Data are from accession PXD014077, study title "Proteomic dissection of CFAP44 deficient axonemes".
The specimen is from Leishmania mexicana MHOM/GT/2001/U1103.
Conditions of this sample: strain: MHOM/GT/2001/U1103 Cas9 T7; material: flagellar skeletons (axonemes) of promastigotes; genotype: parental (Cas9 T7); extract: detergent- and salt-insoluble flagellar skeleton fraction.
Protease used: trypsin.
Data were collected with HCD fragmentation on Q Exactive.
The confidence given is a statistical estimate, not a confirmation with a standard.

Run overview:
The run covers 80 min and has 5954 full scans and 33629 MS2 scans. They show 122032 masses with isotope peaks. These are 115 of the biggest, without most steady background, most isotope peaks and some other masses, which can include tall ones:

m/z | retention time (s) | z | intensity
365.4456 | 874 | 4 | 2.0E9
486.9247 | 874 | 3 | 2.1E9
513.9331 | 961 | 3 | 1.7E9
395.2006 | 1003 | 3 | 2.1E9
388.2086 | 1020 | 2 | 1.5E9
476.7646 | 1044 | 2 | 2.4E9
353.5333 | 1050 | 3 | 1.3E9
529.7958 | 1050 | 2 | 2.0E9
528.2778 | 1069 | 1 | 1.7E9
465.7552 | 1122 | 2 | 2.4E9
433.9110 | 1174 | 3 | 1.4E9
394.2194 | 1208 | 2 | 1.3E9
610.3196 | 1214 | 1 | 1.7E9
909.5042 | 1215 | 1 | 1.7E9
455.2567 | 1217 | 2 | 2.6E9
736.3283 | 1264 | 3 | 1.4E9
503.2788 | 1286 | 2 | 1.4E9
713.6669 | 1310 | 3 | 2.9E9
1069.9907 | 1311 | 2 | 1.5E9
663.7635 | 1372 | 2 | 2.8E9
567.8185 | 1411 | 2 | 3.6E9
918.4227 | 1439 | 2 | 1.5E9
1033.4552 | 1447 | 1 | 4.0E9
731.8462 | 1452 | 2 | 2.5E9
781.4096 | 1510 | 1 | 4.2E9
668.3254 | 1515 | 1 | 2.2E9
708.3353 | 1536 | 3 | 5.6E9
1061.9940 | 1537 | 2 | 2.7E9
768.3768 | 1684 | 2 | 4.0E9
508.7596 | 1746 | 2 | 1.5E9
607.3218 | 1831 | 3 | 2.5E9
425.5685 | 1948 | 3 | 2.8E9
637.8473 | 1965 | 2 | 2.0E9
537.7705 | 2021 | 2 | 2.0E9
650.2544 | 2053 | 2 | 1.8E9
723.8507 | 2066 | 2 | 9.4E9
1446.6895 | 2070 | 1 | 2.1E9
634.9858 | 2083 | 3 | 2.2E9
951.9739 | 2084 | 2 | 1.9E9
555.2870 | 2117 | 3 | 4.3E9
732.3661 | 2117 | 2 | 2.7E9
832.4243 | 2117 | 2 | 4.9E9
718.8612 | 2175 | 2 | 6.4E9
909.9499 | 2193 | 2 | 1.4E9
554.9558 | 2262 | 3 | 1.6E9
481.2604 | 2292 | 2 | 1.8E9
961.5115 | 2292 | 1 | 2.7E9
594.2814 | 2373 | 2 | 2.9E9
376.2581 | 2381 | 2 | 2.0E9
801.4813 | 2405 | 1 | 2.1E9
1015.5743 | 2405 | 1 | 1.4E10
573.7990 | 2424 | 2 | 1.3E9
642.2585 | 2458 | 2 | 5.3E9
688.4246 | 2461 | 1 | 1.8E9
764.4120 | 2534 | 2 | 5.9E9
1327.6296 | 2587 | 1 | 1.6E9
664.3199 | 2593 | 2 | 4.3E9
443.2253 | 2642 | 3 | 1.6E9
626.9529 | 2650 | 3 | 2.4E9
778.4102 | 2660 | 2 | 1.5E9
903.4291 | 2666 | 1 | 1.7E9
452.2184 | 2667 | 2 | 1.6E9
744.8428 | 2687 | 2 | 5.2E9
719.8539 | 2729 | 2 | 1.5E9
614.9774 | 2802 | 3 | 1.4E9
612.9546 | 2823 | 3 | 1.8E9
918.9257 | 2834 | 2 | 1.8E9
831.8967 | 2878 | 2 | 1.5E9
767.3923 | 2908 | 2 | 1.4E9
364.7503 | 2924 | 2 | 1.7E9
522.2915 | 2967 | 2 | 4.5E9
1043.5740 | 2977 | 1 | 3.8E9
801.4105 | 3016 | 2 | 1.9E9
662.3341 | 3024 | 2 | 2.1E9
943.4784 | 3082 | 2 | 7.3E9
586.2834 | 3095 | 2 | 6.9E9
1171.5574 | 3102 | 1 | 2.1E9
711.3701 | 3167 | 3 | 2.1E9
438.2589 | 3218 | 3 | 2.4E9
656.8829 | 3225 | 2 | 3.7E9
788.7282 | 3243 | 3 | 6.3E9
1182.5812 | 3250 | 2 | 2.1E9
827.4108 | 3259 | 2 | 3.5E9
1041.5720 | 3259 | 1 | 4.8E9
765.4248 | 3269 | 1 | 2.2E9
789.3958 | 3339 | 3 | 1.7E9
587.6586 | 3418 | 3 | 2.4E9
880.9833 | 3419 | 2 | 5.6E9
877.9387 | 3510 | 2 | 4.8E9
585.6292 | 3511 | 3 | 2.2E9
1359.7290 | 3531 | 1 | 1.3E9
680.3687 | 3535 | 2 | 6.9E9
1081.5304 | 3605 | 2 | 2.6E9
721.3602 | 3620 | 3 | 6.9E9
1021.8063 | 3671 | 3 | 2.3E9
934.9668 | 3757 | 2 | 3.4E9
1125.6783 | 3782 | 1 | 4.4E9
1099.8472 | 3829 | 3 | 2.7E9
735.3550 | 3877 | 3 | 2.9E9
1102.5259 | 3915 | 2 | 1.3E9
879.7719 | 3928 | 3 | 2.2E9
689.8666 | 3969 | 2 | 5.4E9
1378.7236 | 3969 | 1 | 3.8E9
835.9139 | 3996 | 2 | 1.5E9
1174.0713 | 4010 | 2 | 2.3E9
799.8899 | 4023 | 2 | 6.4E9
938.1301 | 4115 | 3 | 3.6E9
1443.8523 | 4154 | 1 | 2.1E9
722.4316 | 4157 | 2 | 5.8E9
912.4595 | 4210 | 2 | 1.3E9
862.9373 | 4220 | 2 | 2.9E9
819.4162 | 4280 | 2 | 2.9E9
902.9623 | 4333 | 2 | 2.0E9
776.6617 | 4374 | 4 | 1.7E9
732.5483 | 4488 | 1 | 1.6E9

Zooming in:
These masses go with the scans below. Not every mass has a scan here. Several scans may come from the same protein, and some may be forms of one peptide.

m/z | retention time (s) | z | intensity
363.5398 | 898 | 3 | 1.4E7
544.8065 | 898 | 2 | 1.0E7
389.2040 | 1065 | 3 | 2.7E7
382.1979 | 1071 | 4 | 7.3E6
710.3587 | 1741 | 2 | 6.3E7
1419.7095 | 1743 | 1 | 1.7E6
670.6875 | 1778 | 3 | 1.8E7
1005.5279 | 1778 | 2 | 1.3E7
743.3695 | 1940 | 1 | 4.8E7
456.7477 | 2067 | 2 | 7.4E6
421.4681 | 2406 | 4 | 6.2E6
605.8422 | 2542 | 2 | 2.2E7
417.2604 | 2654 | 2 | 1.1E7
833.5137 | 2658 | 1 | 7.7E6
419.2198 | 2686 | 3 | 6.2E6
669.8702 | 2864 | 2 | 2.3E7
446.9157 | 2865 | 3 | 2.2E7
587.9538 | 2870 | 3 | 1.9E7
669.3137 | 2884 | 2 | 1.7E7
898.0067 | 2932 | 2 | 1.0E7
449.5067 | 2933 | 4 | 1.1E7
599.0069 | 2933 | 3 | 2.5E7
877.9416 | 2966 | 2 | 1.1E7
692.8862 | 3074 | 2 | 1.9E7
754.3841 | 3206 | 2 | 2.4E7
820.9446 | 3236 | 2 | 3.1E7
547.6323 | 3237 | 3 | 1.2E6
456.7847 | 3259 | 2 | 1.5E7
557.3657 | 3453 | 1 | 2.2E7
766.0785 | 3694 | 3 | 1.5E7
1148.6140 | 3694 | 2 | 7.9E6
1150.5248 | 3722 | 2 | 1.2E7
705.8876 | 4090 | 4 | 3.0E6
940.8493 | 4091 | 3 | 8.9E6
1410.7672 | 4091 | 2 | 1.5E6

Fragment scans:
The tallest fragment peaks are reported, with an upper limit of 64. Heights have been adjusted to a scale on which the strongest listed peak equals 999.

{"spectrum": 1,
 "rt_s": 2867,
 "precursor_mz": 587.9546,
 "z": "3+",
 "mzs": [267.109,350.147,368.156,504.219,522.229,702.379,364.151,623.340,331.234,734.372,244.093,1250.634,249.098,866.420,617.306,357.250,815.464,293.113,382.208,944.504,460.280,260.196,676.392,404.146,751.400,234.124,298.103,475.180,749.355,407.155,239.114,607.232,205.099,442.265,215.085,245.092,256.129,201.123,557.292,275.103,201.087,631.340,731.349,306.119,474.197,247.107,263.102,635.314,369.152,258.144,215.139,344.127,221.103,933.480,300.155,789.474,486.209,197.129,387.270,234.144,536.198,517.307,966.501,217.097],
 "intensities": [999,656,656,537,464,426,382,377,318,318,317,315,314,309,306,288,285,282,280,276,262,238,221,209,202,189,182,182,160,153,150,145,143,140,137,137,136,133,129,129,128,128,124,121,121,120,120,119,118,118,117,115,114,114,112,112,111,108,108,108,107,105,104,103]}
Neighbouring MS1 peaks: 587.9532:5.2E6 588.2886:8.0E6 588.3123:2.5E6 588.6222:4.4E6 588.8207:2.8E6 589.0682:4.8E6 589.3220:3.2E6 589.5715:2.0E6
Hits:
1. EHTPGINFDQYEAIK	very strong, 99%
Protein: Probable eukaryotic initiation factor 4A (LMXM_31_0400, E9B2G1)
Fragment matches:
267.109 b2
350.147 b3-H2O
368.156 b3
504.219 b5-H2O
522.229 b5
364.151 internal YEA
623.340 y5
331.234 y3
734.372 y6-NH3
244.093 internal DQ
249.098 b2-H2O
866.420 y7
617.306 b6-H2O
293.113 internal YE
382.208 internal PGIN
460.280 y4
260.196 y2
751.400 y6
749.355 b7
407.155 internal DQY
239.114 a2
442.265 y4-H2O
256.129 internal TPG
275.103 internal YE-H2O
201.087 internal EA
731.349 b7-H2O
263.102 internal FD
635.314 b6
536.198 internal DQYE

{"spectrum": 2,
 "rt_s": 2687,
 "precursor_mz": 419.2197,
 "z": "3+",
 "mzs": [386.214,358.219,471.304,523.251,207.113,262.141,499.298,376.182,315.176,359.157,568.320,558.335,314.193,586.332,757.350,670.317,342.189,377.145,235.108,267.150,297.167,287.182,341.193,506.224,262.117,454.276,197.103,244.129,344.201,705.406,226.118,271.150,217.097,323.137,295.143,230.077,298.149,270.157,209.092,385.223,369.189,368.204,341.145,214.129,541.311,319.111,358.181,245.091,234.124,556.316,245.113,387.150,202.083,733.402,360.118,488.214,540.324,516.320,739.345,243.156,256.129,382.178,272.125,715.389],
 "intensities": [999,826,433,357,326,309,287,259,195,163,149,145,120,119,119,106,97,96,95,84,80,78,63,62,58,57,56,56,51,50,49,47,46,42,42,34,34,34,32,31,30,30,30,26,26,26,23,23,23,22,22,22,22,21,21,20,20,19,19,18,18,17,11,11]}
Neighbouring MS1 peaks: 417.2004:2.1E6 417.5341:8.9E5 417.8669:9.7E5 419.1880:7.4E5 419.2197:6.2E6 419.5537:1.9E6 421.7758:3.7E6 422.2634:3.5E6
Hits:
1. RGTALSFFNDK	very strong, 99%
Protein: Probable eukaryotic initiation factor 4A (LMXM_31_0400, E9B2G1)
Fragment matches:
386.214 b4
358.219 a4
471.304 a5
523.251 y4
207.113 internal SF-CO
262.141 y2
499.298 b5
376.182 y3
315.176 b3
359.157 y3-NH3
568.320 b6-H2O
558.335 a6
586.332 b6
757.350 y6
670.317 y5
377.145 internal FND
235.108 internal SF
267.150 internal FF-CO
297.167 b3-H2O
287.182 a3
506.224 y4-NH3
262.117 internal FN
197.103 b2-NH3
244.129 y2-H2O
705.406 a7
217.097 internal SF-H2O
295.143 internal FF
230.077 internal ND
298.149 b3-NH3
369.189 b4-NH3
368.204 b4-H2O
214.129 b2
234.124 internal FN-CO
245.113 y2-NH3
202.083 internal ND-CO
733.402 b7
739.345 y6-H2O
382.178 internal SFF
715.389 b7-H2O

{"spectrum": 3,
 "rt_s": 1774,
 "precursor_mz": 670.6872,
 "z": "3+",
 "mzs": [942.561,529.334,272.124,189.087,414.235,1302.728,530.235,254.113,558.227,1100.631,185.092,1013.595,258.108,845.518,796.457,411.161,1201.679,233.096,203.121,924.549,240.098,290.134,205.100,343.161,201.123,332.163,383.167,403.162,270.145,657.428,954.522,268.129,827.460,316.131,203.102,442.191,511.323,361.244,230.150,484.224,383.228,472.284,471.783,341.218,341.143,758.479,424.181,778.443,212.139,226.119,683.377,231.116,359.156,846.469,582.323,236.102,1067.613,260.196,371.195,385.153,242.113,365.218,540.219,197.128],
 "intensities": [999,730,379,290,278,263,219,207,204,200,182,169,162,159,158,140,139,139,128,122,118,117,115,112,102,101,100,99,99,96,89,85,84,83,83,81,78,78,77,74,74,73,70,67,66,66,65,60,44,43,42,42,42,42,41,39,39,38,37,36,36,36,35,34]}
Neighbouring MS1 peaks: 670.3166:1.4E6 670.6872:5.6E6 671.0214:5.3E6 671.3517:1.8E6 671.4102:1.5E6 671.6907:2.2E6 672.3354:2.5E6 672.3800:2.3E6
Hits:
1. STSTTMVTTSAPSTKPATLK	very strong, 99%
Protein: Pumilio-repeat, RNA-binding protein (LMXM_11_0470, E9ANJ3)
Fragment matches:
942.561 y9
529.334 y5
272.124 internal TST-H2O
189.087 b2
414.235 internal PSTK
1302.728 y13
1100.631 y11
185.092 internal PS
1013.595 y10
258.108 b3-H2O
1201.679 y12
233.096 internal TM
203.121 internal MV-CO
924.549 y9-H2O
290.134 internal TST
205.100 internal TM-CO
343.161 internal SAPS
201.123 internal VT
332.163 internal TMV
270.145 internal PAT
657.428 y6
203.102 internal TT
511.323 y5-H2O
361.244 y3
230.150 internal TK
383.228 internal PATL
472.284 y9++ 13C
471.783 y9++
758.479 y7
212.139 internal TK-H2O
231.116 internal MV
359.156 b4-H2O
582.323 internal PSTKPA
260.196 y2

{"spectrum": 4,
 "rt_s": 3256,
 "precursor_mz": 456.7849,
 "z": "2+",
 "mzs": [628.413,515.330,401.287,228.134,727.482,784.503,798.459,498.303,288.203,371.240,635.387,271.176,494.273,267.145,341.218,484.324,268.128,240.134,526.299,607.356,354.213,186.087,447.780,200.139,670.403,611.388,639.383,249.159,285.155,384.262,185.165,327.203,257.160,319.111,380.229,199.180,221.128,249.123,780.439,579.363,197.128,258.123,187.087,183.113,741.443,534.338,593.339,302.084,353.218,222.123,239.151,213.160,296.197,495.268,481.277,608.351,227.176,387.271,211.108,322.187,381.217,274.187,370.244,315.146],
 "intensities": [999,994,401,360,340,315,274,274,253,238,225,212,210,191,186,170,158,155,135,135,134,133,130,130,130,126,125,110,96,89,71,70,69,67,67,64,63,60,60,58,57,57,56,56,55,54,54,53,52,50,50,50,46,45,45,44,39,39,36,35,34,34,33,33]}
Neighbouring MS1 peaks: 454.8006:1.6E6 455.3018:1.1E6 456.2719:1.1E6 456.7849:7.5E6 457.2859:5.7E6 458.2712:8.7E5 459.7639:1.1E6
Hits:
1. QGVLNLLR	very strong, 99%
Protein: Pumilio-repeat, RNA-binding protein (LMXM_11_0470, E9ANJ3)
Fragment matches:
628.413 y5
515.330 y4
401.287 y3
228.134 internal LN
727.482 y6
784.503 y7
498.303 y4-NH3
288.203 y2
271.176 y2-NH3
494.273 b5-H2O
267.145 b3-H2O
341.218 internal LNL
268.128 b3-NH3
607.356 b6-H2O
186.087 b2
447.780 prec-H2O++
200.139 internal LN-CO
611.388 y5-NH3
285.155 b3
384.262 y3-NH3
185.165 internal VL-CO
327.203 internal VLN
257.160 a3
380.229 b4-H2O
199.180 internal LL-CO
213.160 internal VL
227.176 internal LL
381.217 b4-NH3

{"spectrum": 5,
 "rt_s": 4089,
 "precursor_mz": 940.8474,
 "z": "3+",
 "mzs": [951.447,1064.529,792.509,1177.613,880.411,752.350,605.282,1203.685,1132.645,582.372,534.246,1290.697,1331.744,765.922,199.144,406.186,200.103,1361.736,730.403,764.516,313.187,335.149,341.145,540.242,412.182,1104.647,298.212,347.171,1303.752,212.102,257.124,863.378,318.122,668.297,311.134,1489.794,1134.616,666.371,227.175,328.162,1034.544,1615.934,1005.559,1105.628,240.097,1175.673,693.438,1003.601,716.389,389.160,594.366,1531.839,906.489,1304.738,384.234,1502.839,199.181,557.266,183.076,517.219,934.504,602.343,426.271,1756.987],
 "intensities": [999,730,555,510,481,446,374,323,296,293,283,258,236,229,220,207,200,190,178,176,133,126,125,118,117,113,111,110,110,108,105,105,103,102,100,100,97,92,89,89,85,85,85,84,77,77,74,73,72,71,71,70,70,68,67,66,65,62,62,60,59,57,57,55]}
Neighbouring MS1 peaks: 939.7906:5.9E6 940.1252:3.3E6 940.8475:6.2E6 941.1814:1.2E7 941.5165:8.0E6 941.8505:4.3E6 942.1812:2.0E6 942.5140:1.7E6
Hits:
1. VVVQRPLPNEAQQALLLAQFAQAC[Carbamidomethyl]R	very strong, 99%
Protein: Pumilio-repeat, RNA-binding protein (LMXM_11_0470, E9ANJ3)
Fragment matches:
951.447 y8
1064.529 y9
792.509 b7
1177.613 y10
880.411 y7
752.350 y6
605.282 y5
1203.685 b11
1132.645 b10
582.372 b5
534.246 y4
1290.697 y11
1331.744 b12
765.922 b14++
199.144 b2
406.186 y3
200.103 internal AQ
1361.736 y12
730.403 b13++
764.516 a7
313.187 internal QAL
335.149 y2
341.145 internal PNE
540.242 internal PNEAQ
412.182 internal PNEA
1104.647 a10
298.212 b3
347.171 internal AQF
1303.752 a12
212.102 internal PN
257.124 internal QQ
863.378 y7-NH3
318.122 y2-NH3
668.297 internal PNEAQQ
1489.794 y13
666.371 b12++
227.175 internal LL
328.162 internal AQQ
1003.601 b9
389.160 y3-NH3
384.234 internal VQR
199.181 internal LL-CO
517.219 y4-NH3
602.343 b11++
426.271 b4

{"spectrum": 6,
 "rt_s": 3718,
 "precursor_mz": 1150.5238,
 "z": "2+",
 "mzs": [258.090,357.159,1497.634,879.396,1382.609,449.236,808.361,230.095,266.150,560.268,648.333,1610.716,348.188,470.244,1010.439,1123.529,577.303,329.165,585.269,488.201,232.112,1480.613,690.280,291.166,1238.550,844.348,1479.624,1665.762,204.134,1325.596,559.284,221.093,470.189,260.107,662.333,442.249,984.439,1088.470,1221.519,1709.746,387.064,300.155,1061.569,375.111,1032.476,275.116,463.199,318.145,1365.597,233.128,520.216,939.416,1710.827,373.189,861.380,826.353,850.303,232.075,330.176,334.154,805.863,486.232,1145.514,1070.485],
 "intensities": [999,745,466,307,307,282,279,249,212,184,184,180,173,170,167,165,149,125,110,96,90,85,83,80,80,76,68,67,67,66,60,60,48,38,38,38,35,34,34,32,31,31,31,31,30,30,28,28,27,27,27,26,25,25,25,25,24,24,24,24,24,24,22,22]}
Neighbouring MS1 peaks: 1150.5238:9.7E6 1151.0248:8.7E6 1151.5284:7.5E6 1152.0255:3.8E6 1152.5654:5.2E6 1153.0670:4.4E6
Hits:
1. YGIPC[Carbamidomethyl]VLN[Deamidated]GSDLMAC[Carbamidomethyl]AQTGSGK	strong, 90%
Protein: Probable eukaryotic initiation factor 4A (LMXM_31_0400, E9B2G1)
Fragment matches:
258.090 internal PC[Carbamidomethyl]
357.159 internal PC[Carbamidomethyl]V
1497.634 y15
879.396 y9
1382.609 y14
449.236 y5
808.361 y8
230.095 internal PC[Carbamidomethyl]-CO
560.268 y6-NH3
648.333 y7
1610.716 y16
348.188 y4
470.244 internal IPC[Carbamidomethyl]V
1010.439 y10
1123.529 y11
577.303 y6
585.269 internal PC[Carbamidomethyl]VLN[Deamidated]
232.112 internal C[Carbamidomethyl]V-CO
1480.613 y15-NH3
291.166 y3
1238.550 y12
1479.624 y15-H2O
204.134 y2
1325.596 y13
559.284 y6-H2O
221.093 b2
260.107 internal C[Carbamidomethyl]V
1221.519 y12-NH3
1365.597 y14-NH3
373.189 internal C[Carbamidomethyl]VL
861.380 y9-H2O
232.075 internal AC[Carbamidomethyl]
330.176 y4-H2O
805.863 y16++

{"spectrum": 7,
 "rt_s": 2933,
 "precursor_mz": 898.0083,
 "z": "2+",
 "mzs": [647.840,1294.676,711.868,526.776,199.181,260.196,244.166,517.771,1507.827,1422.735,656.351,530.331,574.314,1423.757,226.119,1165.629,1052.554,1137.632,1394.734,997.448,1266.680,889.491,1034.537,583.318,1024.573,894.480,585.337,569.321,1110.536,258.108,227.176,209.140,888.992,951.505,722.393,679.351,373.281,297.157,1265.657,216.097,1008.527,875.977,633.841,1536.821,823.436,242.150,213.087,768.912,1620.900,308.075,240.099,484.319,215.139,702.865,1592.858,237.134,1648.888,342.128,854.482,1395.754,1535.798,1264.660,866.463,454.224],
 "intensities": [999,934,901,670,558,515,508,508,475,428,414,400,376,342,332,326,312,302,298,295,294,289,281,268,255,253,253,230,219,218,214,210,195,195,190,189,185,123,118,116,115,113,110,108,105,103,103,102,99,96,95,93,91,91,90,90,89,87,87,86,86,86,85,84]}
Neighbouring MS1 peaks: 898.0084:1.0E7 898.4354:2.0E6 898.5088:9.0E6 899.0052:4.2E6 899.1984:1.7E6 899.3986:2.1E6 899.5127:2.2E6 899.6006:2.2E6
Hits:
1. LLSDRHTAGTIEQLLK	very strong, 99%
Protein: Pumilio-repeat, RNA-binding protein (LMXM_11_0470, E9ANJ3)
Fragment matches:
647.840 b12++
1294.676 b12
711.868 b13++
526.776 b10++
199.181 a2
260.196 y2
517.771 b10-H2O++
1507.827 a14
1422.735 b13
574.314 b11-H2O++
1165.629 b11
1052.554 b10
1137.632 a11
1394.734 a13
1266.680 a12
889.491 prec-NH3++
1034.537 b10-H2O
583.318 b11++
894.480 b8
585.337 b5
258.108 internal EQ
227.176 b2
888.992 prec-H2O++
951.505 b9
722.393 b6
373.281 y3
823.436 b7
242.150 internal QL
1620.900 a15
240.099 internal EQ-H2O
484.319 y4-NH3
215.139 internal TI
702.865 b13-H2O++
1648.888 b15
1535.798 b14

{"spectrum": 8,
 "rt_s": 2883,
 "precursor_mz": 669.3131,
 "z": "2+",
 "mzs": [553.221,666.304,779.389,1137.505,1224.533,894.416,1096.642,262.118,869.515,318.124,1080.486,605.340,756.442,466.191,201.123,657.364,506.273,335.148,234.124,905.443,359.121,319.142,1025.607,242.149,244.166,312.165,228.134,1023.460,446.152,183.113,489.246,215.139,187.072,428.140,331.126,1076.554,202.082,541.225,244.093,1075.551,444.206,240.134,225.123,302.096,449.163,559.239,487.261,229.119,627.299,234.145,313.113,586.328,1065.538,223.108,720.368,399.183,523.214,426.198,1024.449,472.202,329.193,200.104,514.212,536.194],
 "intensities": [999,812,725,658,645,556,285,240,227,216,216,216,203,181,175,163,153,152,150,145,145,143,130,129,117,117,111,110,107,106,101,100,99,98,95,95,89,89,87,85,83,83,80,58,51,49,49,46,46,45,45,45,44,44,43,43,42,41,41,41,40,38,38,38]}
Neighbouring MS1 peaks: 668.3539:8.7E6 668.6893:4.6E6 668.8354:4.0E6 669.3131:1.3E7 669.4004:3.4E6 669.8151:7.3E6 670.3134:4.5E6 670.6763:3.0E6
Hits:
1. LSGGEDLLSMC[Carbamidomethyl]R	very strong, 99%
Protein: Pumilio-repeat, RNA-binding protein (LMXM_11_0470, E9ANJ3)
Fragment matches:
553.221 y4
666.304 y5
779.389 y6
1137.505 y10
1224.533 y11
894.416 y7
318.124 y2-NH3
1080.486 y9
466.191 y3
201.123 b2
335.148 y2
359.121 internal GGED
1023.460 y8
183.113 b2-H2O
187.072 internal GE
331.126 internal SGGE
202.082 internal SGG
541.225 b6-H2O
244.093 internal GGE
444.206 b5
240.134 b3-H2O
302.096 internal GED
449.163 y3-NH3
559.239 b6
229.119 internal DL
426.198 b5-H2O
536.194 y4-NH3

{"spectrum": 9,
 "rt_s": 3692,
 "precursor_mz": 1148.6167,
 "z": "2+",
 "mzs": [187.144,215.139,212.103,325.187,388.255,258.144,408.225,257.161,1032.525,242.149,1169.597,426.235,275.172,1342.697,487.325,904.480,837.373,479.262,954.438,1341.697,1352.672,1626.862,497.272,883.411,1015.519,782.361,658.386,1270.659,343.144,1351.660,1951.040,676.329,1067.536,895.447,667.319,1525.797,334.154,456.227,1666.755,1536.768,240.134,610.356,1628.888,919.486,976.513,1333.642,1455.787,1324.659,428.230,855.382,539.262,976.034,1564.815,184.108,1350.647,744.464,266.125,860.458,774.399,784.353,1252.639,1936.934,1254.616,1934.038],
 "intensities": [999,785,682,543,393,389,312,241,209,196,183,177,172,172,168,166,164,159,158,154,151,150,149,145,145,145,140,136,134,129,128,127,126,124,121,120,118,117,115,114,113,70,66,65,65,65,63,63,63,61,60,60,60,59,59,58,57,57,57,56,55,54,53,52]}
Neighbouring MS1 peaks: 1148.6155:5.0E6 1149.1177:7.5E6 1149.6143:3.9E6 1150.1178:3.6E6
Hits:
1. TIMPNLTALATHQC[Carbamidomethyl]GSIVLQK	very strong, 99%
Protein: Pumilio-repeat, RNA-binding protein (LMXM_11_0470, E9ANJ3)
Fragment matches:
187.144 a2
215.139 b2
212.103 internal PN
325.187 internal PNL
388.255 y3
258.144 y2-NH3
257.161 y2-H2O
242.149 internal LQ
1169.597 y10
426.235 internal PNLT
275.172 y2
1342.697 y12 13C
487.325 y4
1341.697 y12
1626.862 y15
497.272 internal PNLTA
1015.519 y9-NH3
1270.659 y11
343.144 internal MPN
1951.040 y18
456.227 internal IMPN
610.356 internal PNLTAL
1324.659 y12-NH3
539.262 b5-H2O
976.034 y18++
184.108 internal PN-CO
744.464 y7
266.125 internal HQ
1252.639 y11-H2O
1934.038 y18-NH3

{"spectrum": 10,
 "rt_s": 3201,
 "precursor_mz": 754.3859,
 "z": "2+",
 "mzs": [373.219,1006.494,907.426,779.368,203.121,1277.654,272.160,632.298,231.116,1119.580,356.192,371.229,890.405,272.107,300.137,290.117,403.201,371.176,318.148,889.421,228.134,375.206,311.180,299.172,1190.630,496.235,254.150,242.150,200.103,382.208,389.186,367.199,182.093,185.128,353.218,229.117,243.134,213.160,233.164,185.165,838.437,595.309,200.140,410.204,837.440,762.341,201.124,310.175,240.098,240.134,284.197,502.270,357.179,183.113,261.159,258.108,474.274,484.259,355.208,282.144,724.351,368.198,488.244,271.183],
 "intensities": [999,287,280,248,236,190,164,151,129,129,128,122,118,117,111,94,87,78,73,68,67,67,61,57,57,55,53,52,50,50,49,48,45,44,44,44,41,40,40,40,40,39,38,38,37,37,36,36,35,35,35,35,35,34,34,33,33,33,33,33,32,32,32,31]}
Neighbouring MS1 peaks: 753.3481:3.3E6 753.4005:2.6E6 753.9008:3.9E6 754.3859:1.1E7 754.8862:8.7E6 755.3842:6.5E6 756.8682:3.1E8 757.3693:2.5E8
Hits:
1. VMSALVQFGSDPTR	very strong, 99%
Protein: Pumilio-repeat, RNA-binding protein (LMXM_11_0470, E9ANJ3)
Fragment matches:
373.219 y3
1006.494 y9
907.426 y8
779.368 y7
203.121 a2
1277.654 y12
272.160 internal SAL
632.298 y6
231.116 b2
1119.580 y10
356.192 y3-NH3
371.229 internal SALV
890.405 y8-NH3
272.107 internal MSA-H2O
300.137 b3-H2O
290.117 internal MSA
403.201 internal MSAL
371.176 b4-H2O
318.148 b3
889.421 y8-H2O
228.134 internal VQ
254.150 internal SAL-H2O
389.186 b4
185.128 internal AL
213.160 internal LV
185.165 internal LV-CO
200.140 internal VQ-CO
762.341 y7-NH3
284.197 internal ALV
502.270 b5
474.274 a5
484.259 b5-H2O
355.208 y3-H2O
488.244 y4

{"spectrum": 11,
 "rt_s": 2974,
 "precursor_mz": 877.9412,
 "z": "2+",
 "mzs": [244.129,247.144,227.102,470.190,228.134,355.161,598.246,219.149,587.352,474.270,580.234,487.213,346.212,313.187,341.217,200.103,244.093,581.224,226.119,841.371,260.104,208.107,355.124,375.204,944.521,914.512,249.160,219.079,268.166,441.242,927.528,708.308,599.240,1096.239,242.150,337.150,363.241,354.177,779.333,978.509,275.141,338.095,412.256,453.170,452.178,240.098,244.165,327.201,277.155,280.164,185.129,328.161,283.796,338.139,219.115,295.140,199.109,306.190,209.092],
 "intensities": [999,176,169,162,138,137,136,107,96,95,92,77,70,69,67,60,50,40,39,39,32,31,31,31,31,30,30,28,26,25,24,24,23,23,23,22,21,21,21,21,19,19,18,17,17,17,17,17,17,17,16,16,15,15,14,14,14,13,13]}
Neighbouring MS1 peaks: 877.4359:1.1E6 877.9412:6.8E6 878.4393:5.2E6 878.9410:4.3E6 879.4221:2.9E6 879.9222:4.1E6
Hits:
1. FVVQIAQQPEQDQPQ	very strong, 99%
Protein: Pumilio-repeat, RNA-binding protein (LMXM_11_0470, E9ANJ3)
Fragment matches:
244.129 y2
247.144 b2
227.102 y2-NH3
470.190 y4-NH3
228.134 internal VQ
355.161 y3-NH3
598.246 y5-NH3
219.149 a2
587.352 b5
474.270 b4
487.213 y4
346.212 b3
313.187 internal QIA
341.217 internal VQI
200.103 internal AQ
244.093 internal QD
226.119 y2-H2O
841.371 y7
914.512 b8
441.242 internal QIAQ
242.150 internal QI
354.177 y3-H2O
412.256 internal VQIA
327.201 internal VVQ
185.129 internal IA
328.161 internal AQQ

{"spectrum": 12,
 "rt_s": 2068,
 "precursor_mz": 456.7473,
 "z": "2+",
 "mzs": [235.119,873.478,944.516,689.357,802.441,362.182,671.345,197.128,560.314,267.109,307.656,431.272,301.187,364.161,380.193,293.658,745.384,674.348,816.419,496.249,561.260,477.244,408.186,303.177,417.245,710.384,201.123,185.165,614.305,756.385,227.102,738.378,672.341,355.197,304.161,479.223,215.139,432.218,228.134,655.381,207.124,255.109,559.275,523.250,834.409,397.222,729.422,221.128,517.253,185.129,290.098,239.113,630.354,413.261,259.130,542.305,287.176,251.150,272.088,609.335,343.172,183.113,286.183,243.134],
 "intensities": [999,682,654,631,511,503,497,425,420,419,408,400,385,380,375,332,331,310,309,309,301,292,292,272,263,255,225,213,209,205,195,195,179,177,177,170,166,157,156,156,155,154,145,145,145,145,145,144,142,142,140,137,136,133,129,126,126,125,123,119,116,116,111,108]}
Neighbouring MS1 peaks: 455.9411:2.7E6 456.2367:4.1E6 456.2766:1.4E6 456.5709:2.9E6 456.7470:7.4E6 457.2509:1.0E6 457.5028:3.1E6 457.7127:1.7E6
Hits:
1. [Gln->pyro-Glu]-QLDRLER	weak, 55%
2. other	weak, 45%
Protein: Pumilio-repeat, RNA-binding protein (LMXM_11_0470, E9ANJ3), if the peptide is right
Fragment matches:
671.345 y5-NH3
197.128 a2
496.249 b4
417.245 y3
710.384 a6
738.378 b6
304.161 y2
479.223 b4-NH3
287.176 y4++
609.335 b5
Likely co-fragmented peptide: LGVPHELHAALEEQRK, charge 4, m/z 457.50; its peaks: y3 431.272, y4 560.314, y5 689.357, y6 802.441, y7 873.478, y8 944.516

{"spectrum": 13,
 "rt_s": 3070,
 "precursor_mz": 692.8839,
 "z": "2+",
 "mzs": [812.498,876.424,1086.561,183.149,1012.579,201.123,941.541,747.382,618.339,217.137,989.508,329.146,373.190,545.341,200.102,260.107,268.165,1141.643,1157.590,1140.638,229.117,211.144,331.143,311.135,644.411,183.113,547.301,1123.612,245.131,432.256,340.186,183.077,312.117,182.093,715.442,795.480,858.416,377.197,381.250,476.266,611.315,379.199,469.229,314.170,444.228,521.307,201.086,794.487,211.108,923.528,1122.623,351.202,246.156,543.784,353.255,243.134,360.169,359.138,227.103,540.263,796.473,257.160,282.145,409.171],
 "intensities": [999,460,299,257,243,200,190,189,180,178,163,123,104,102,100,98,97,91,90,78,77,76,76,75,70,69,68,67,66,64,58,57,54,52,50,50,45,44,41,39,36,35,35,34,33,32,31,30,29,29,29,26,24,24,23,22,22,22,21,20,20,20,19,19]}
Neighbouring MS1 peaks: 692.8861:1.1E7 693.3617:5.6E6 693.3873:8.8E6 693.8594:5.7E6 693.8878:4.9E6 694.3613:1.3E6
Hits:
1. LMQAEPAVLSAVR	very strong, 99%
Protein: Pumilio-repeat, RNA-binding protein (LMXM_11_0470, E9ANJ3)
Fragment matches:
812.498 y8
1012.579 y10
941.541 y9
217.137 a2
329.146 internal QAE
373.190 b3
545.341 y5
268.165 internal PAV
1141.643 y11 13C
1140.638 y11
331.143 internal MQA
311.135 internal QAE-H2O
644.411 y6
1123.612 y11-NH3
245.131 b2
432.256 y4
715.442 y7
381.250 internal PAVL
444.228 b4
794.487 y8-H2O
923.528 y9-H2O
1122.623 y11-H2O
257.160 y2-NH3
Likely co-fragmented peptide: EVAPIEEAAVMAR, charge 2, m/z 693.36; its peaks: b2 229.117, y2 246.156, y3 377.197, y4 476.266, y5 547.301, y6 618.339, y7 747.382, y8 876.424, y9 989.508, y10 1086.561, y11 1157.590

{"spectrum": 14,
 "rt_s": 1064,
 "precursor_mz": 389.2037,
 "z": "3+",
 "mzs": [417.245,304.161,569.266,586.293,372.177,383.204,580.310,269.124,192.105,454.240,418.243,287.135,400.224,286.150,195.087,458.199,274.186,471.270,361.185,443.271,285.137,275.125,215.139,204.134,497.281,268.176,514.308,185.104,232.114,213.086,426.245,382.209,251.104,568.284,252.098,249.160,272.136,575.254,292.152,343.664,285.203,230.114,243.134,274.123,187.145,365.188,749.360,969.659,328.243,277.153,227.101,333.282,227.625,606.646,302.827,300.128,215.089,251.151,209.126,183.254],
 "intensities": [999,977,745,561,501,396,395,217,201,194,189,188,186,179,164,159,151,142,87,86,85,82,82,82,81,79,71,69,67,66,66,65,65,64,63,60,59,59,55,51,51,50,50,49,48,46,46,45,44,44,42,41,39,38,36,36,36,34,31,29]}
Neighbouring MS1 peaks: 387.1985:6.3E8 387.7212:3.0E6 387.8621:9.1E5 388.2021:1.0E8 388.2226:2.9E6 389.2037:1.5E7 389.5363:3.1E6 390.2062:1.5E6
Hits:
1. KRDADYLER	very strong, 99%
Protein: Probable eukaryotic initiation factor 4A (LMXM_31_0400, E9B2G1)
Fragment matches:
417.245 y3
304.161 y2
569.266 b5-NH3
586.293 b5
383.204 prec-H2O+++
580.310 y4
192.105 b3-NH3++
454.240 b4-NH3
287.135 y2-NH3
286.150 y2-H2O
458.199 internal RDAD
471.270 b4
443.271 a4
285.137 b5-NH3++
215.139 internal LE-CO
268.176 b2-NH3
568.284 b5-H2O
249.160 internal YL-CO
272.136 internal RD
285.203 b2
243.134 internal LE
749.360 b6
277.153 internal YL
227.625 b4-NH3++
209.126 y3++

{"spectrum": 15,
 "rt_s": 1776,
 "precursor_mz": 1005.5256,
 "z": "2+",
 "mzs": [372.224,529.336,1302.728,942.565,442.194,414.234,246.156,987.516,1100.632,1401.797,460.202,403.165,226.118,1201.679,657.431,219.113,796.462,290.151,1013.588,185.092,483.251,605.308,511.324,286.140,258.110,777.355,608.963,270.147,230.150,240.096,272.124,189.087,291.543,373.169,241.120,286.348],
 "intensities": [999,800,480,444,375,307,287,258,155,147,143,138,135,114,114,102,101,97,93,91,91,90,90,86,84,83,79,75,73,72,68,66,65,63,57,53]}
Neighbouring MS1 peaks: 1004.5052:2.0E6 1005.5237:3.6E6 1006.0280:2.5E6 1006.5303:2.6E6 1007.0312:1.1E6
The same neutral mass as scan 3, in a different charge state and at about the same time. The peaks in common include that scan's b2, y5, y6, y9, y11, y12 and y13.
Hits:
1. STSTTMVTTSAPSTKPATLK	strong, 90%
Protein: Pumilio-repeat, RNA-binding protein (LMXM_11_0470, E9ANJ3)
Fragment matches:
529.336 y5
1302.728 y13
942.565 y9
414.234 internal PSTK
1100.632 y11
1401.797 y14
460.202 b5-H2O
1201.679 y12
657.431 y6
185.092 internal PS
511.324 y5-H2O
286.140 internal PST
258.110 b3-H2O
270.147 internal PAT
230.150 internal TK
189.087 b2

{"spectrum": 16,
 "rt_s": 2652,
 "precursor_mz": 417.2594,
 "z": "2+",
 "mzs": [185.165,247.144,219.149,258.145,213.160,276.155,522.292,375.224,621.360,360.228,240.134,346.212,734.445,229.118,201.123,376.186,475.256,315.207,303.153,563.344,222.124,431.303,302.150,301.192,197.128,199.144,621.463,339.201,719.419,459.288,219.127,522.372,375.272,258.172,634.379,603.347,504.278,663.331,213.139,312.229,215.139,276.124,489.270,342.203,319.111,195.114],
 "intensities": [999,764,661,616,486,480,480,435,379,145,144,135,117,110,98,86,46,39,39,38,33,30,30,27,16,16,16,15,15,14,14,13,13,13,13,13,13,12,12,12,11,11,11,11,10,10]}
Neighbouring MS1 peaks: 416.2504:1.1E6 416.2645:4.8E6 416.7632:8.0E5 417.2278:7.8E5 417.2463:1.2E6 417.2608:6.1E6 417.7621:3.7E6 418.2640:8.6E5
Hits:
1. VLVFVEK	very strong, 99%
Protein: Probable eukaryotic initiation factor 4A (LMXM_31_0400, E9B2G1)
Fragment matches:
185.165 a2
247.144 internal VF
219.149 internal VF-CO
258.145 y2-H2O
213.160 b2
276.155 y2
522.292 y4
375.224 y3
621.360 y5
360.228 internal LVF
346.212 internal VFV
734.445 y6
229.118 internal VE
201.123 internal VE-CO
376.186 internal FVE
475.256 internal VFVE
603.347 y5-H2O
504.278 y4-H2O
312.229 b3

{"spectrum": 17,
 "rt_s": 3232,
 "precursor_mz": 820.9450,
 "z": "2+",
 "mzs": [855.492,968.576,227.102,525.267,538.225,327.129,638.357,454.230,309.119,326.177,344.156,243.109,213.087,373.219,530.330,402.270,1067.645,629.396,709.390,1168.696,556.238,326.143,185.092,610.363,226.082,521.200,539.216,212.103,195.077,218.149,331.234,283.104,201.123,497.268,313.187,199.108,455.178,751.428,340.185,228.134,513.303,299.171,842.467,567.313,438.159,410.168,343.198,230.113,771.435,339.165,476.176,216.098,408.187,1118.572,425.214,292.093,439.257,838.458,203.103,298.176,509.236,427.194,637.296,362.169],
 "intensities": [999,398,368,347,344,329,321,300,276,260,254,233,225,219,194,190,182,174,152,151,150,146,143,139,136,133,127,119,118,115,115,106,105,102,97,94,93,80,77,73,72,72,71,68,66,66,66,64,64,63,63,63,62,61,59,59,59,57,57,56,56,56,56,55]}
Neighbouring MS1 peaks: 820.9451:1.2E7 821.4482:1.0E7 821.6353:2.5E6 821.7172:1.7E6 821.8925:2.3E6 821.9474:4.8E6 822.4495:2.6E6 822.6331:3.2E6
Hits:
1. ETNQTVLPEVQALAK	very strong, 99%
Protein: Probable eukaryotic initiation factor 4A (LMXM_31_0400, E9B2G1)
Fragment matches:
855.492 y8
968.576 y9
525.267 internal PEVQA
327.129 b3-H2O
454.230 internal PEVQ
344.156 internal TNQ
213.087 b2-H2O
530.330 y5
402.270 y4
1067.645 y10
629.396 y6
1168.696 y11
556.238 b5-H2O
326.143 internal TNQ-H2O
218.149 y2
331.234 y3
201.123 y2-NH3
313.187 internal QAL
340.185 internal LPE
513.303 y5-NH3
299.171 internal VQA
439.257 internal VLPE
203.103 a2

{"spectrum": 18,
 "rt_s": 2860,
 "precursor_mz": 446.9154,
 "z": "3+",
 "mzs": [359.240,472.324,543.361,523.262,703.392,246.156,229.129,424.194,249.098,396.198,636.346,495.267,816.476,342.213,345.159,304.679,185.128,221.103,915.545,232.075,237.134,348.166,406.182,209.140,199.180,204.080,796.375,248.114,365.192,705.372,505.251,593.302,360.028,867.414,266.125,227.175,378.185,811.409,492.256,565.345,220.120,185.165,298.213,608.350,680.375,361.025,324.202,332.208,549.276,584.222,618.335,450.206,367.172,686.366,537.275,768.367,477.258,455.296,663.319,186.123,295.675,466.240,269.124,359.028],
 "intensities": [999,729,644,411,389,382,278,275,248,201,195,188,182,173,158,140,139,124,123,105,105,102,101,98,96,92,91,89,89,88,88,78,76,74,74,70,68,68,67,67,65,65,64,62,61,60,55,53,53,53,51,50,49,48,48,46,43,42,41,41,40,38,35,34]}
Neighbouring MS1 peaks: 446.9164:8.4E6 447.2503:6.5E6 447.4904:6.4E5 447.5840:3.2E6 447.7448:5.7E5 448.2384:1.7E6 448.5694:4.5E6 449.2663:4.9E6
Hits:
1. GTQHVLC[Carbamidomethyl]ALLAR	very strong, 99%
Protein: Pumilio-repeat, RNA-binding protein (LMXM_11_0470, E9ANJ3)
Fragment matches:
359.240 y3
472.324 y4
543.361 y5
523.262 b5
703.392 y6
246.156 y2
229.129 y2-NH3
424.194 b4
396.198 a4
636.346 b6
495.267 a5
816.476 y7
342.213 y3-NH3
345.159 internal LC[Carbamidomethyl]A
185.128 internal AL
915.545 y8
232.075 internal C[Carbamidomethyl]A
237.134 internal HV
406.182 b4-H2O
209.140 internal HV-CO
199.180 internal LL-CO
204.080 internal C[Carbamidomethyl]A-CO
796.375 b7
365.192 internal QHV
505.251 b5-H2O
867.414 b8
266.125 internal QH
227.175 internal LL
298.213 internal ALL
608.350 a6
618.335 b6-H2O
367.172 internal TQH
686.366 y6-NH3
455.296 y4-NH3
466.240 internal TQHV
269.124 b3-H2O

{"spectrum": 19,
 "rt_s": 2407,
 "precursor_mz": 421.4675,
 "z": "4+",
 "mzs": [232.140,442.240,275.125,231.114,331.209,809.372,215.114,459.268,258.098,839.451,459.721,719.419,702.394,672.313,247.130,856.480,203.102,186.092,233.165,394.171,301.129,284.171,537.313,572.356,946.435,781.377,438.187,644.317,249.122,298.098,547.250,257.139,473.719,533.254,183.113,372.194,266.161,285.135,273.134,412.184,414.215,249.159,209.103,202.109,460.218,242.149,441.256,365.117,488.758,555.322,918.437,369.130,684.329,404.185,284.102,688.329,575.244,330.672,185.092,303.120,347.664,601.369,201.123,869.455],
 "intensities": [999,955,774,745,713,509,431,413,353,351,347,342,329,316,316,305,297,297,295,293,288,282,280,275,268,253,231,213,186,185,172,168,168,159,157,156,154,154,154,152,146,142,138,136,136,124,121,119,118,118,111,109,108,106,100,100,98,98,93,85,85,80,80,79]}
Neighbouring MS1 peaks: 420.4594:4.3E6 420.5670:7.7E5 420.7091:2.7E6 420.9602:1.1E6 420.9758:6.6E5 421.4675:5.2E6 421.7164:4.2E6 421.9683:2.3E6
Hits:
1. EFLYHHHFLQVGR	very strong, 99%
Protein: Probable eukaryotic initiation factor 4A (LMXM_31_0400, E9B2G1)
Fragment matches:
232.140 y2
442.240 y4-NH3
275.125 internal HH
331.209 y3
809.372 b6-H2O
215.114 y2-NH3
459.268 y4
839.451 y7-NH3
719.419 y6
702.394 y6-NH3
672.313 b5-H2O
247.130 internal HH-CO
856.480 y7
301.129 internal YH
572.356 y5
946.435 b7-H2O
438.187 internal YHH
249.122 a2
547.250 b8-H2O++
257.139 internal HF-CO
473.719 b7-H2O++
372.194 b3-H2O
285.135 internal HF
273.134 internal YH-CO
412.184 internal HHH
414.215 internal LYH
242.149 internal LQ
441.256 y4-H2O
488.758 y8-NH3++
555.322 y5-NH3
575.244 internal YHHH

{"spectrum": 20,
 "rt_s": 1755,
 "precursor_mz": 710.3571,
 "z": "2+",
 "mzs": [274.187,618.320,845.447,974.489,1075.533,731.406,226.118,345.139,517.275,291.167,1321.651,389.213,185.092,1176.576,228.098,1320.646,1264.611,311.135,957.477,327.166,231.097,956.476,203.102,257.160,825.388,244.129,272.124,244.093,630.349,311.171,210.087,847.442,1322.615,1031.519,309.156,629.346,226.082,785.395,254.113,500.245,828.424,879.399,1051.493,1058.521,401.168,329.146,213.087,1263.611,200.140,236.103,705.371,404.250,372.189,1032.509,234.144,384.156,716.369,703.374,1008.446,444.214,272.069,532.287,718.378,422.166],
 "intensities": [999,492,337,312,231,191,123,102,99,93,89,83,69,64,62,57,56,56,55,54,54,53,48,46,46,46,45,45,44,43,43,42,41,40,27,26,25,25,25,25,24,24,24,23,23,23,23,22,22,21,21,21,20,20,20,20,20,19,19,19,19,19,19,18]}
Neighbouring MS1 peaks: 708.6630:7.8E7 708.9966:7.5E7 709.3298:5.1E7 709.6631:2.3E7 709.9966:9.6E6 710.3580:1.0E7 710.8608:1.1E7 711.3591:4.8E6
Hits:
1. VGSTTENITQDVR	very strong, 99%
Protein: Probable eukaryotic initiation factor 4A (LMXM_31_0400, E9B2G1)
Fragment matches:
274.187 y2
618.320 y5
845.447 y7
974.489 y8
1075.533 y9
731.406 y6
226.118 b3-H2O
345.139 internal TEN
517.275 y4
1321.651 y12 13C
389.213 y3
185.092 internal TT-H2O
1176.576 y10
1320.646 y12
957.477 y8-NH3
327.166 b4-H2O
231.097 internal TE
956.476 y8-H2O
203.102 internal TT
257.160 y2-NH3
244.129 b3
244.093 internal EN
1031.519 b10
226.082 internal EN-H2O
500.245 y4-NH3
828.424 y7-NH3
1058.521 y9-NH3
213.087 internal TE-H2O
1263.611 y11
372.189 y3-NH3

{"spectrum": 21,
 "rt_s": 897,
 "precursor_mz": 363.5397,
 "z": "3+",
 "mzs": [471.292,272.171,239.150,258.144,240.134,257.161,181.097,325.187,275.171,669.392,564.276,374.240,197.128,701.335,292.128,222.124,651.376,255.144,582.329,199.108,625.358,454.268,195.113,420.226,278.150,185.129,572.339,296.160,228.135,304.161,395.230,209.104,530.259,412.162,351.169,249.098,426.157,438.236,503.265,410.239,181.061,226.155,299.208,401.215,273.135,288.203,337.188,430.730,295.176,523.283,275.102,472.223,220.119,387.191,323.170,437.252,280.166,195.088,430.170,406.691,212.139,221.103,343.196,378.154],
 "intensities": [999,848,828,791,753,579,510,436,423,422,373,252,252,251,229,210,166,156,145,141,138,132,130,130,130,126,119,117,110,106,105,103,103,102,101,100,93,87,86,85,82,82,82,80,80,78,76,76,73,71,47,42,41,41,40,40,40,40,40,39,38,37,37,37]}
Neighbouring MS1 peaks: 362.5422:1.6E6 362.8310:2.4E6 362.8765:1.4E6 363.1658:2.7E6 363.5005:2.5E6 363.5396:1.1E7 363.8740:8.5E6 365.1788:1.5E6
Hits:
1. YQKPTPVQK	strong, 90%
Protein: Probable eukaryotic initiation factor 4A (LMXM_31_0400, E9B2G1)
Fragment matches:
471.292 y4
258.144 y2-NH3
257.161 y2-H2O
325.187 internal PVQ
275.171 y2
669.392 y6
374.240 y3
292.128 b2
651.376 y6-H2O
454.268 y4-NH3
420.226 b3
278.150 internal PTP-H2O
572.339 y5
296.160 internal PTP
395.230 internal PTPV
523.283 internal PTPVQ
275.102 b2-NH3

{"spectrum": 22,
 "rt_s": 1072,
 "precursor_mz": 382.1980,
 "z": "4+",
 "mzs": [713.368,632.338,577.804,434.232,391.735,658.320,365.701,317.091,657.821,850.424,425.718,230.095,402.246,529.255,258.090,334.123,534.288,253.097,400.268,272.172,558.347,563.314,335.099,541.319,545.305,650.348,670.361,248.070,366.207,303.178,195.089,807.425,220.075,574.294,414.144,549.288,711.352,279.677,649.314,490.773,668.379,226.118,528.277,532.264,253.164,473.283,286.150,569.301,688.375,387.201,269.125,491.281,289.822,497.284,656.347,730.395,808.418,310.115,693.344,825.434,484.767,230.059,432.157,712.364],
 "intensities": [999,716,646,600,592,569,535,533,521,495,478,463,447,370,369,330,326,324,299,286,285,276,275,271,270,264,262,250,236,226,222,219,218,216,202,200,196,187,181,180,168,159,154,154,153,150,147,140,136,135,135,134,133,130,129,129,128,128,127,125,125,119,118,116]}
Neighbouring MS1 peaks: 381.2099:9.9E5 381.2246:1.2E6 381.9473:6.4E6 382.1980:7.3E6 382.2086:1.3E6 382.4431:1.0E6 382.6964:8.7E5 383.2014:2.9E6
Hits:
1. IPC[Carbamidomethyl]SSIHGDRVQR at M+1	very strong, 99%
Protein: Probable eukaryotic initiation factor 4A (LMXM_31_0400, E9B2G1)
Fragment matches:
713.368 y6-NH3
577.804 y10++
434.232 y7++
658.320 b6
365.701 y6++
317.091 internal C[Carbamidomethyl]SS-H2O
657.821 y11++
850.424 y7-NH3
425.718 y7-NH3++
230.095 internal PC[Carbamidomethyl]-CO
402.246 y3
258.090 internal PC[Carbamidomethyl]
534.288 y9++
558.347 y4
335.099 internal C[Carbamidomethyl]SS
541.319 y4-NH3
248.070 internal C[Carbamidomethyl]S
303.178 y2
195.089 internal HG
220.075 internal C[Carbamidomethyl]S-CO
279.677 y4++
490.773 y8++
286.150 y2-NH3
289.822 y7+++
656.347 y5-NH3
730.395 y6
310.115 internal HGD
230.059 internal C[Carbamidomethyl]S-H2O
432.157 internal PC[Carbamidomethyl]SS

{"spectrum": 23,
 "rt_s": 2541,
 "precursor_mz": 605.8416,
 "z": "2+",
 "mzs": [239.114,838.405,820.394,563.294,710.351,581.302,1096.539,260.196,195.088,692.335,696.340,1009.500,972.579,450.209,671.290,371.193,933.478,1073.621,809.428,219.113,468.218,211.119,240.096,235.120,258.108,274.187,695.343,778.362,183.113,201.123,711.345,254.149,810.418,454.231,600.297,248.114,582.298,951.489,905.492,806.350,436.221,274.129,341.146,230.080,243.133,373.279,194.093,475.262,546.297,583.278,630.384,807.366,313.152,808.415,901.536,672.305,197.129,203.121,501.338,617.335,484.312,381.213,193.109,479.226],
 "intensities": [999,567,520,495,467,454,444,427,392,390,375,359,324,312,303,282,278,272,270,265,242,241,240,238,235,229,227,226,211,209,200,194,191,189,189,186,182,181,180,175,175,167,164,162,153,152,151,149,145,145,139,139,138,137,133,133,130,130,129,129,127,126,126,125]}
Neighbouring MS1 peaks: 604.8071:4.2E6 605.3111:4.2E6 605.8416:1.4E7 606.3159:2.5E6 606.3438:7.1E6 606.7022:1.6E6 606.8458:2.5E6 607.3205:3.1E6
Against scan 7, this peptide measures about 584.33 Da lighter. The peaks in common include scan 7's y2 and y3. Moved by the same mass: that scan's b10 to 468.218 (b5 here), b11 to 581.302 (b6 here), b12 to 710.351 (b7 here), b13 to 838.405 (b8 here).
Hits:
1. HTAGTIEQLLK	very strong, 99%
Protein: Pumilio-repeat, RNA-binding protein (LMXM_11_0470, E9ANJ3)
Fragment matches:
239.114 b2
838.405 b8
820.394 b8-H2O
563.294 b6-H2O
710.351 b7
581.302 b6
260.196 y2
692.335 b7-H2O
972.579 y9
450.209 b5-H2O
371.193 internal IEQ
933.478 b9-H2O
1073.621 y10
468.218 b5
211.119 a2
240.096 internal EQ-H2O
258.108 internal EQ
951.489 b9
243.133 internal IE
373.279 y3
630.384 y5
901.536 y8
501.338 y4
484.312 y4-NH3

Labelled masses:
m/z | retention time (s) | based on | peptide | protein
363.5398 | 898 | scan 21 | YQKPTPVQK | Probable eukaryotic initiation factor 4A (E9B2G1)
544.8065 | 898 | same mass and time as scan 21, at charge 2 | YQKPTPVQK | Probable eukaryotic initiation factor 4A (E9B2G1)
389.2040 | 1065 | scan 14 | KRDADYLER | Probable eukaryotic initiation factor 4A (E9B2G1)
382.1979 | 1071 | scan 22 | IPC[Carbamidomethyl]SSIHGDRVQR at M+1 | Probable eukaryotic initiation factor 4A (E9B2G1)
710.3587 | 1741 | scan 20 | VGSTTENITQDVR | Probable eukaryotic initiation factor 4A (E9B2G1)
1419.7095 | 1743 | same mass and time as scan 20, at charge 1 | VGSTTENITQDVR | Probable eukaryotic initiation factor 4A (E9B2G1)
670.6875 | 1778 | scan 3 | STSTTMVTTSAPSTKPATLK | Pumilio-repeat, RNA-binding protein (E9ANJ3)
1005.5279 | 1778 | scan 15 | STSTTMVTTSAPSTKPATLK | Pumilio-repeat, RNA-binding protein (E9ANJ3)
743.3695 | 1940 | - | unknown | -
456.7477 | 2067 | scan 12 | [Gln->pyro-Glu]-QLDRLER (uncertain) | Pumilio-repeat, RNA-binding protein (E9ANJ3), if the peptide is right
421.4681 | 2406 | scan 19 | EFLYHHHFLQVGR | Probable eukaryotic initiation factor 4A (E9B2G1)
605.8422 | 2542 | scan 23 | HTAGTIEQLLK | Pumilio-repeat, RNA-binding protein (E9ANJ3)
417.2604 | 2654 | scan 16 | VLVFVEK | Probable eukaryotic initiation factor 4A (E9B2G1)
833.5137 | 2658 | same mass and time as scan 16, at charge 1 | VLVFVEK | Probable eukaryotic initiation factor 4A (E9B2G1)
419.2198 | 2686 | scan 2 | RGTALSFFNDK | Probable eukaryotic initiation factor 4A (E9B2G1)
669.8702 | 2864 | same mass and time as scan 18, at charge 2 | GTQHVLC[Carbamidomethyl]ALLAR | Pumilio-repeat, RNA-binding protein (E9ANJ3)
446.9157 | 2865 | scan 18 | GTQHVLC[Carbamidomethyl]ALLAR | Pumilio-repeat, RNA-binding protein (E9ANJ3)
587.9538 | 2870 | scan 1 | EHTPGINFDQYEAIK | Probable eukaryotic initiation factor 4A (E9B2G1)
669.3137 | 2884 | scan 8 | LSGGEDLLSMC[Carbamidomethyl]R | Pumilio-repeat, RNA-binding protein (E9ANJ3)
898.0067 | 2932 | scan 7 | LLSDRHTAGTIEQLLK | Pumilio-repeat, RNA-binding protein (E9ANJ3)
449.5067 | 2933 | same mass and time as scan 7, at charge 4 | LLSDRHTAGTIEQLLK | Pumilio-repeat, RNA-binding protein (E9ANJ3)
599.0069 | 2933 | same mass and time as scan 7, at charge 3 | LLSDRHTAGTIEQLLK | Pumilio-repeat, RNA-binding protein (E9ANJ3)
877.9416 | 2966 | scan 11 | FVVQIAQQPEQDQPQ | Pumilio-repeat, RNA-binding protein (E9ANJ3)
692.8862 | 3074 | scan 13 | LMQAEPAVLSAVR | Pumilio-repeat, RNA-binding protein (E9ANJ3)
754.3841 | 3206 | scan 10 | VMSALVQFGSDPTR | Pumilio-repeat, RNA-binding protein (E9ANJ3)
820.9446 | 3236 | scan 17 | ETNQTVLPEVQALAK | Probable eukaryotic initiation factor 4A (E9B2G1)
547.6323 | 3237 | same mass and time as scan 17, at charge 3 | ETNQTVLPEVQALAK | Probable eukaryotic initiation factor 4A (E9B2G1)
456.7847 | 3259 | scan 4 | QGVLNLLR | Pumilio-repeat, RNA-binding protein (E9ANJ3)
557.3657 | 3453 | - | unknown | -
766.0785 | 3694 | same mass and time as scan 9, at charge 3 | TIMPNLTALATHQC[Carbamidomethyl]GSIVLQK | Pumilio-repeat, RNA-binding protein (E9ANJ3)
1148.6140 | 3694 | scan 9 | TIMPNLTALATHQC[Carbamidomethyl]GSIVLQK | Pumilio-repeat, RNA-binding protein (E9ANJ3)
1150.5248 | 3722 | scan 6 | YGIPC[Carbamidomethyl]VLN[Deamidated]GSDLMAC[Carbamidomethyl]AQTGSGK | Probable eukaryotic initiation factor 4A (E9B2G1)
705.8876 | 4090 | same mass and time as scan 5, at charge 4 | VVVQRPLPNEAQQALLLAQFAQAC[Carbamidomethyl]R | Pumilio-repeat, RNA-binding protein (E9ANJ3)
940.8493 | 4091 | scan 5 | VVVQRPLPNEAQQALLLAQFAQAC[Carbamidomethyl]R | Pumilio-repeat, RNA-binding protein (E9ANJ3)
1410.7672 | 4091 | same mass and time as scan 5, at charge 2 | VVVQRPLPNEAQQALLLAQFAQAC[Carbamidomethyl]R | Pumilio-repeat, RNA-binding protein (E9ANJ3)

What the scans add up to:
- Scans 1, 2, 6, 14, 16, 17, 19, 20, 21 and 22: 10 peptides of Probable eukaryotic initiation factor 4A (LMXM_31_0400, E9B2G1). These scans cover residues 115-129, 161-191, 350-375, 398-413, 420-432, 492-502 and 516-530 of its 622 residues.
- Scans 3, 4, 5, 7, 8, 9, 10, 11, 13, 15, 18 and 23: 11 peptides of Pumilio-repeat, RNA-binding protein (LMXM_11_0470, E9ANJ3). These scans cover residues 46-70, 96-115, 228-249, 261-276, 572-583, 653-664, 677-710 and 731-745 of its 745 residues. Scan 12 may belong here too.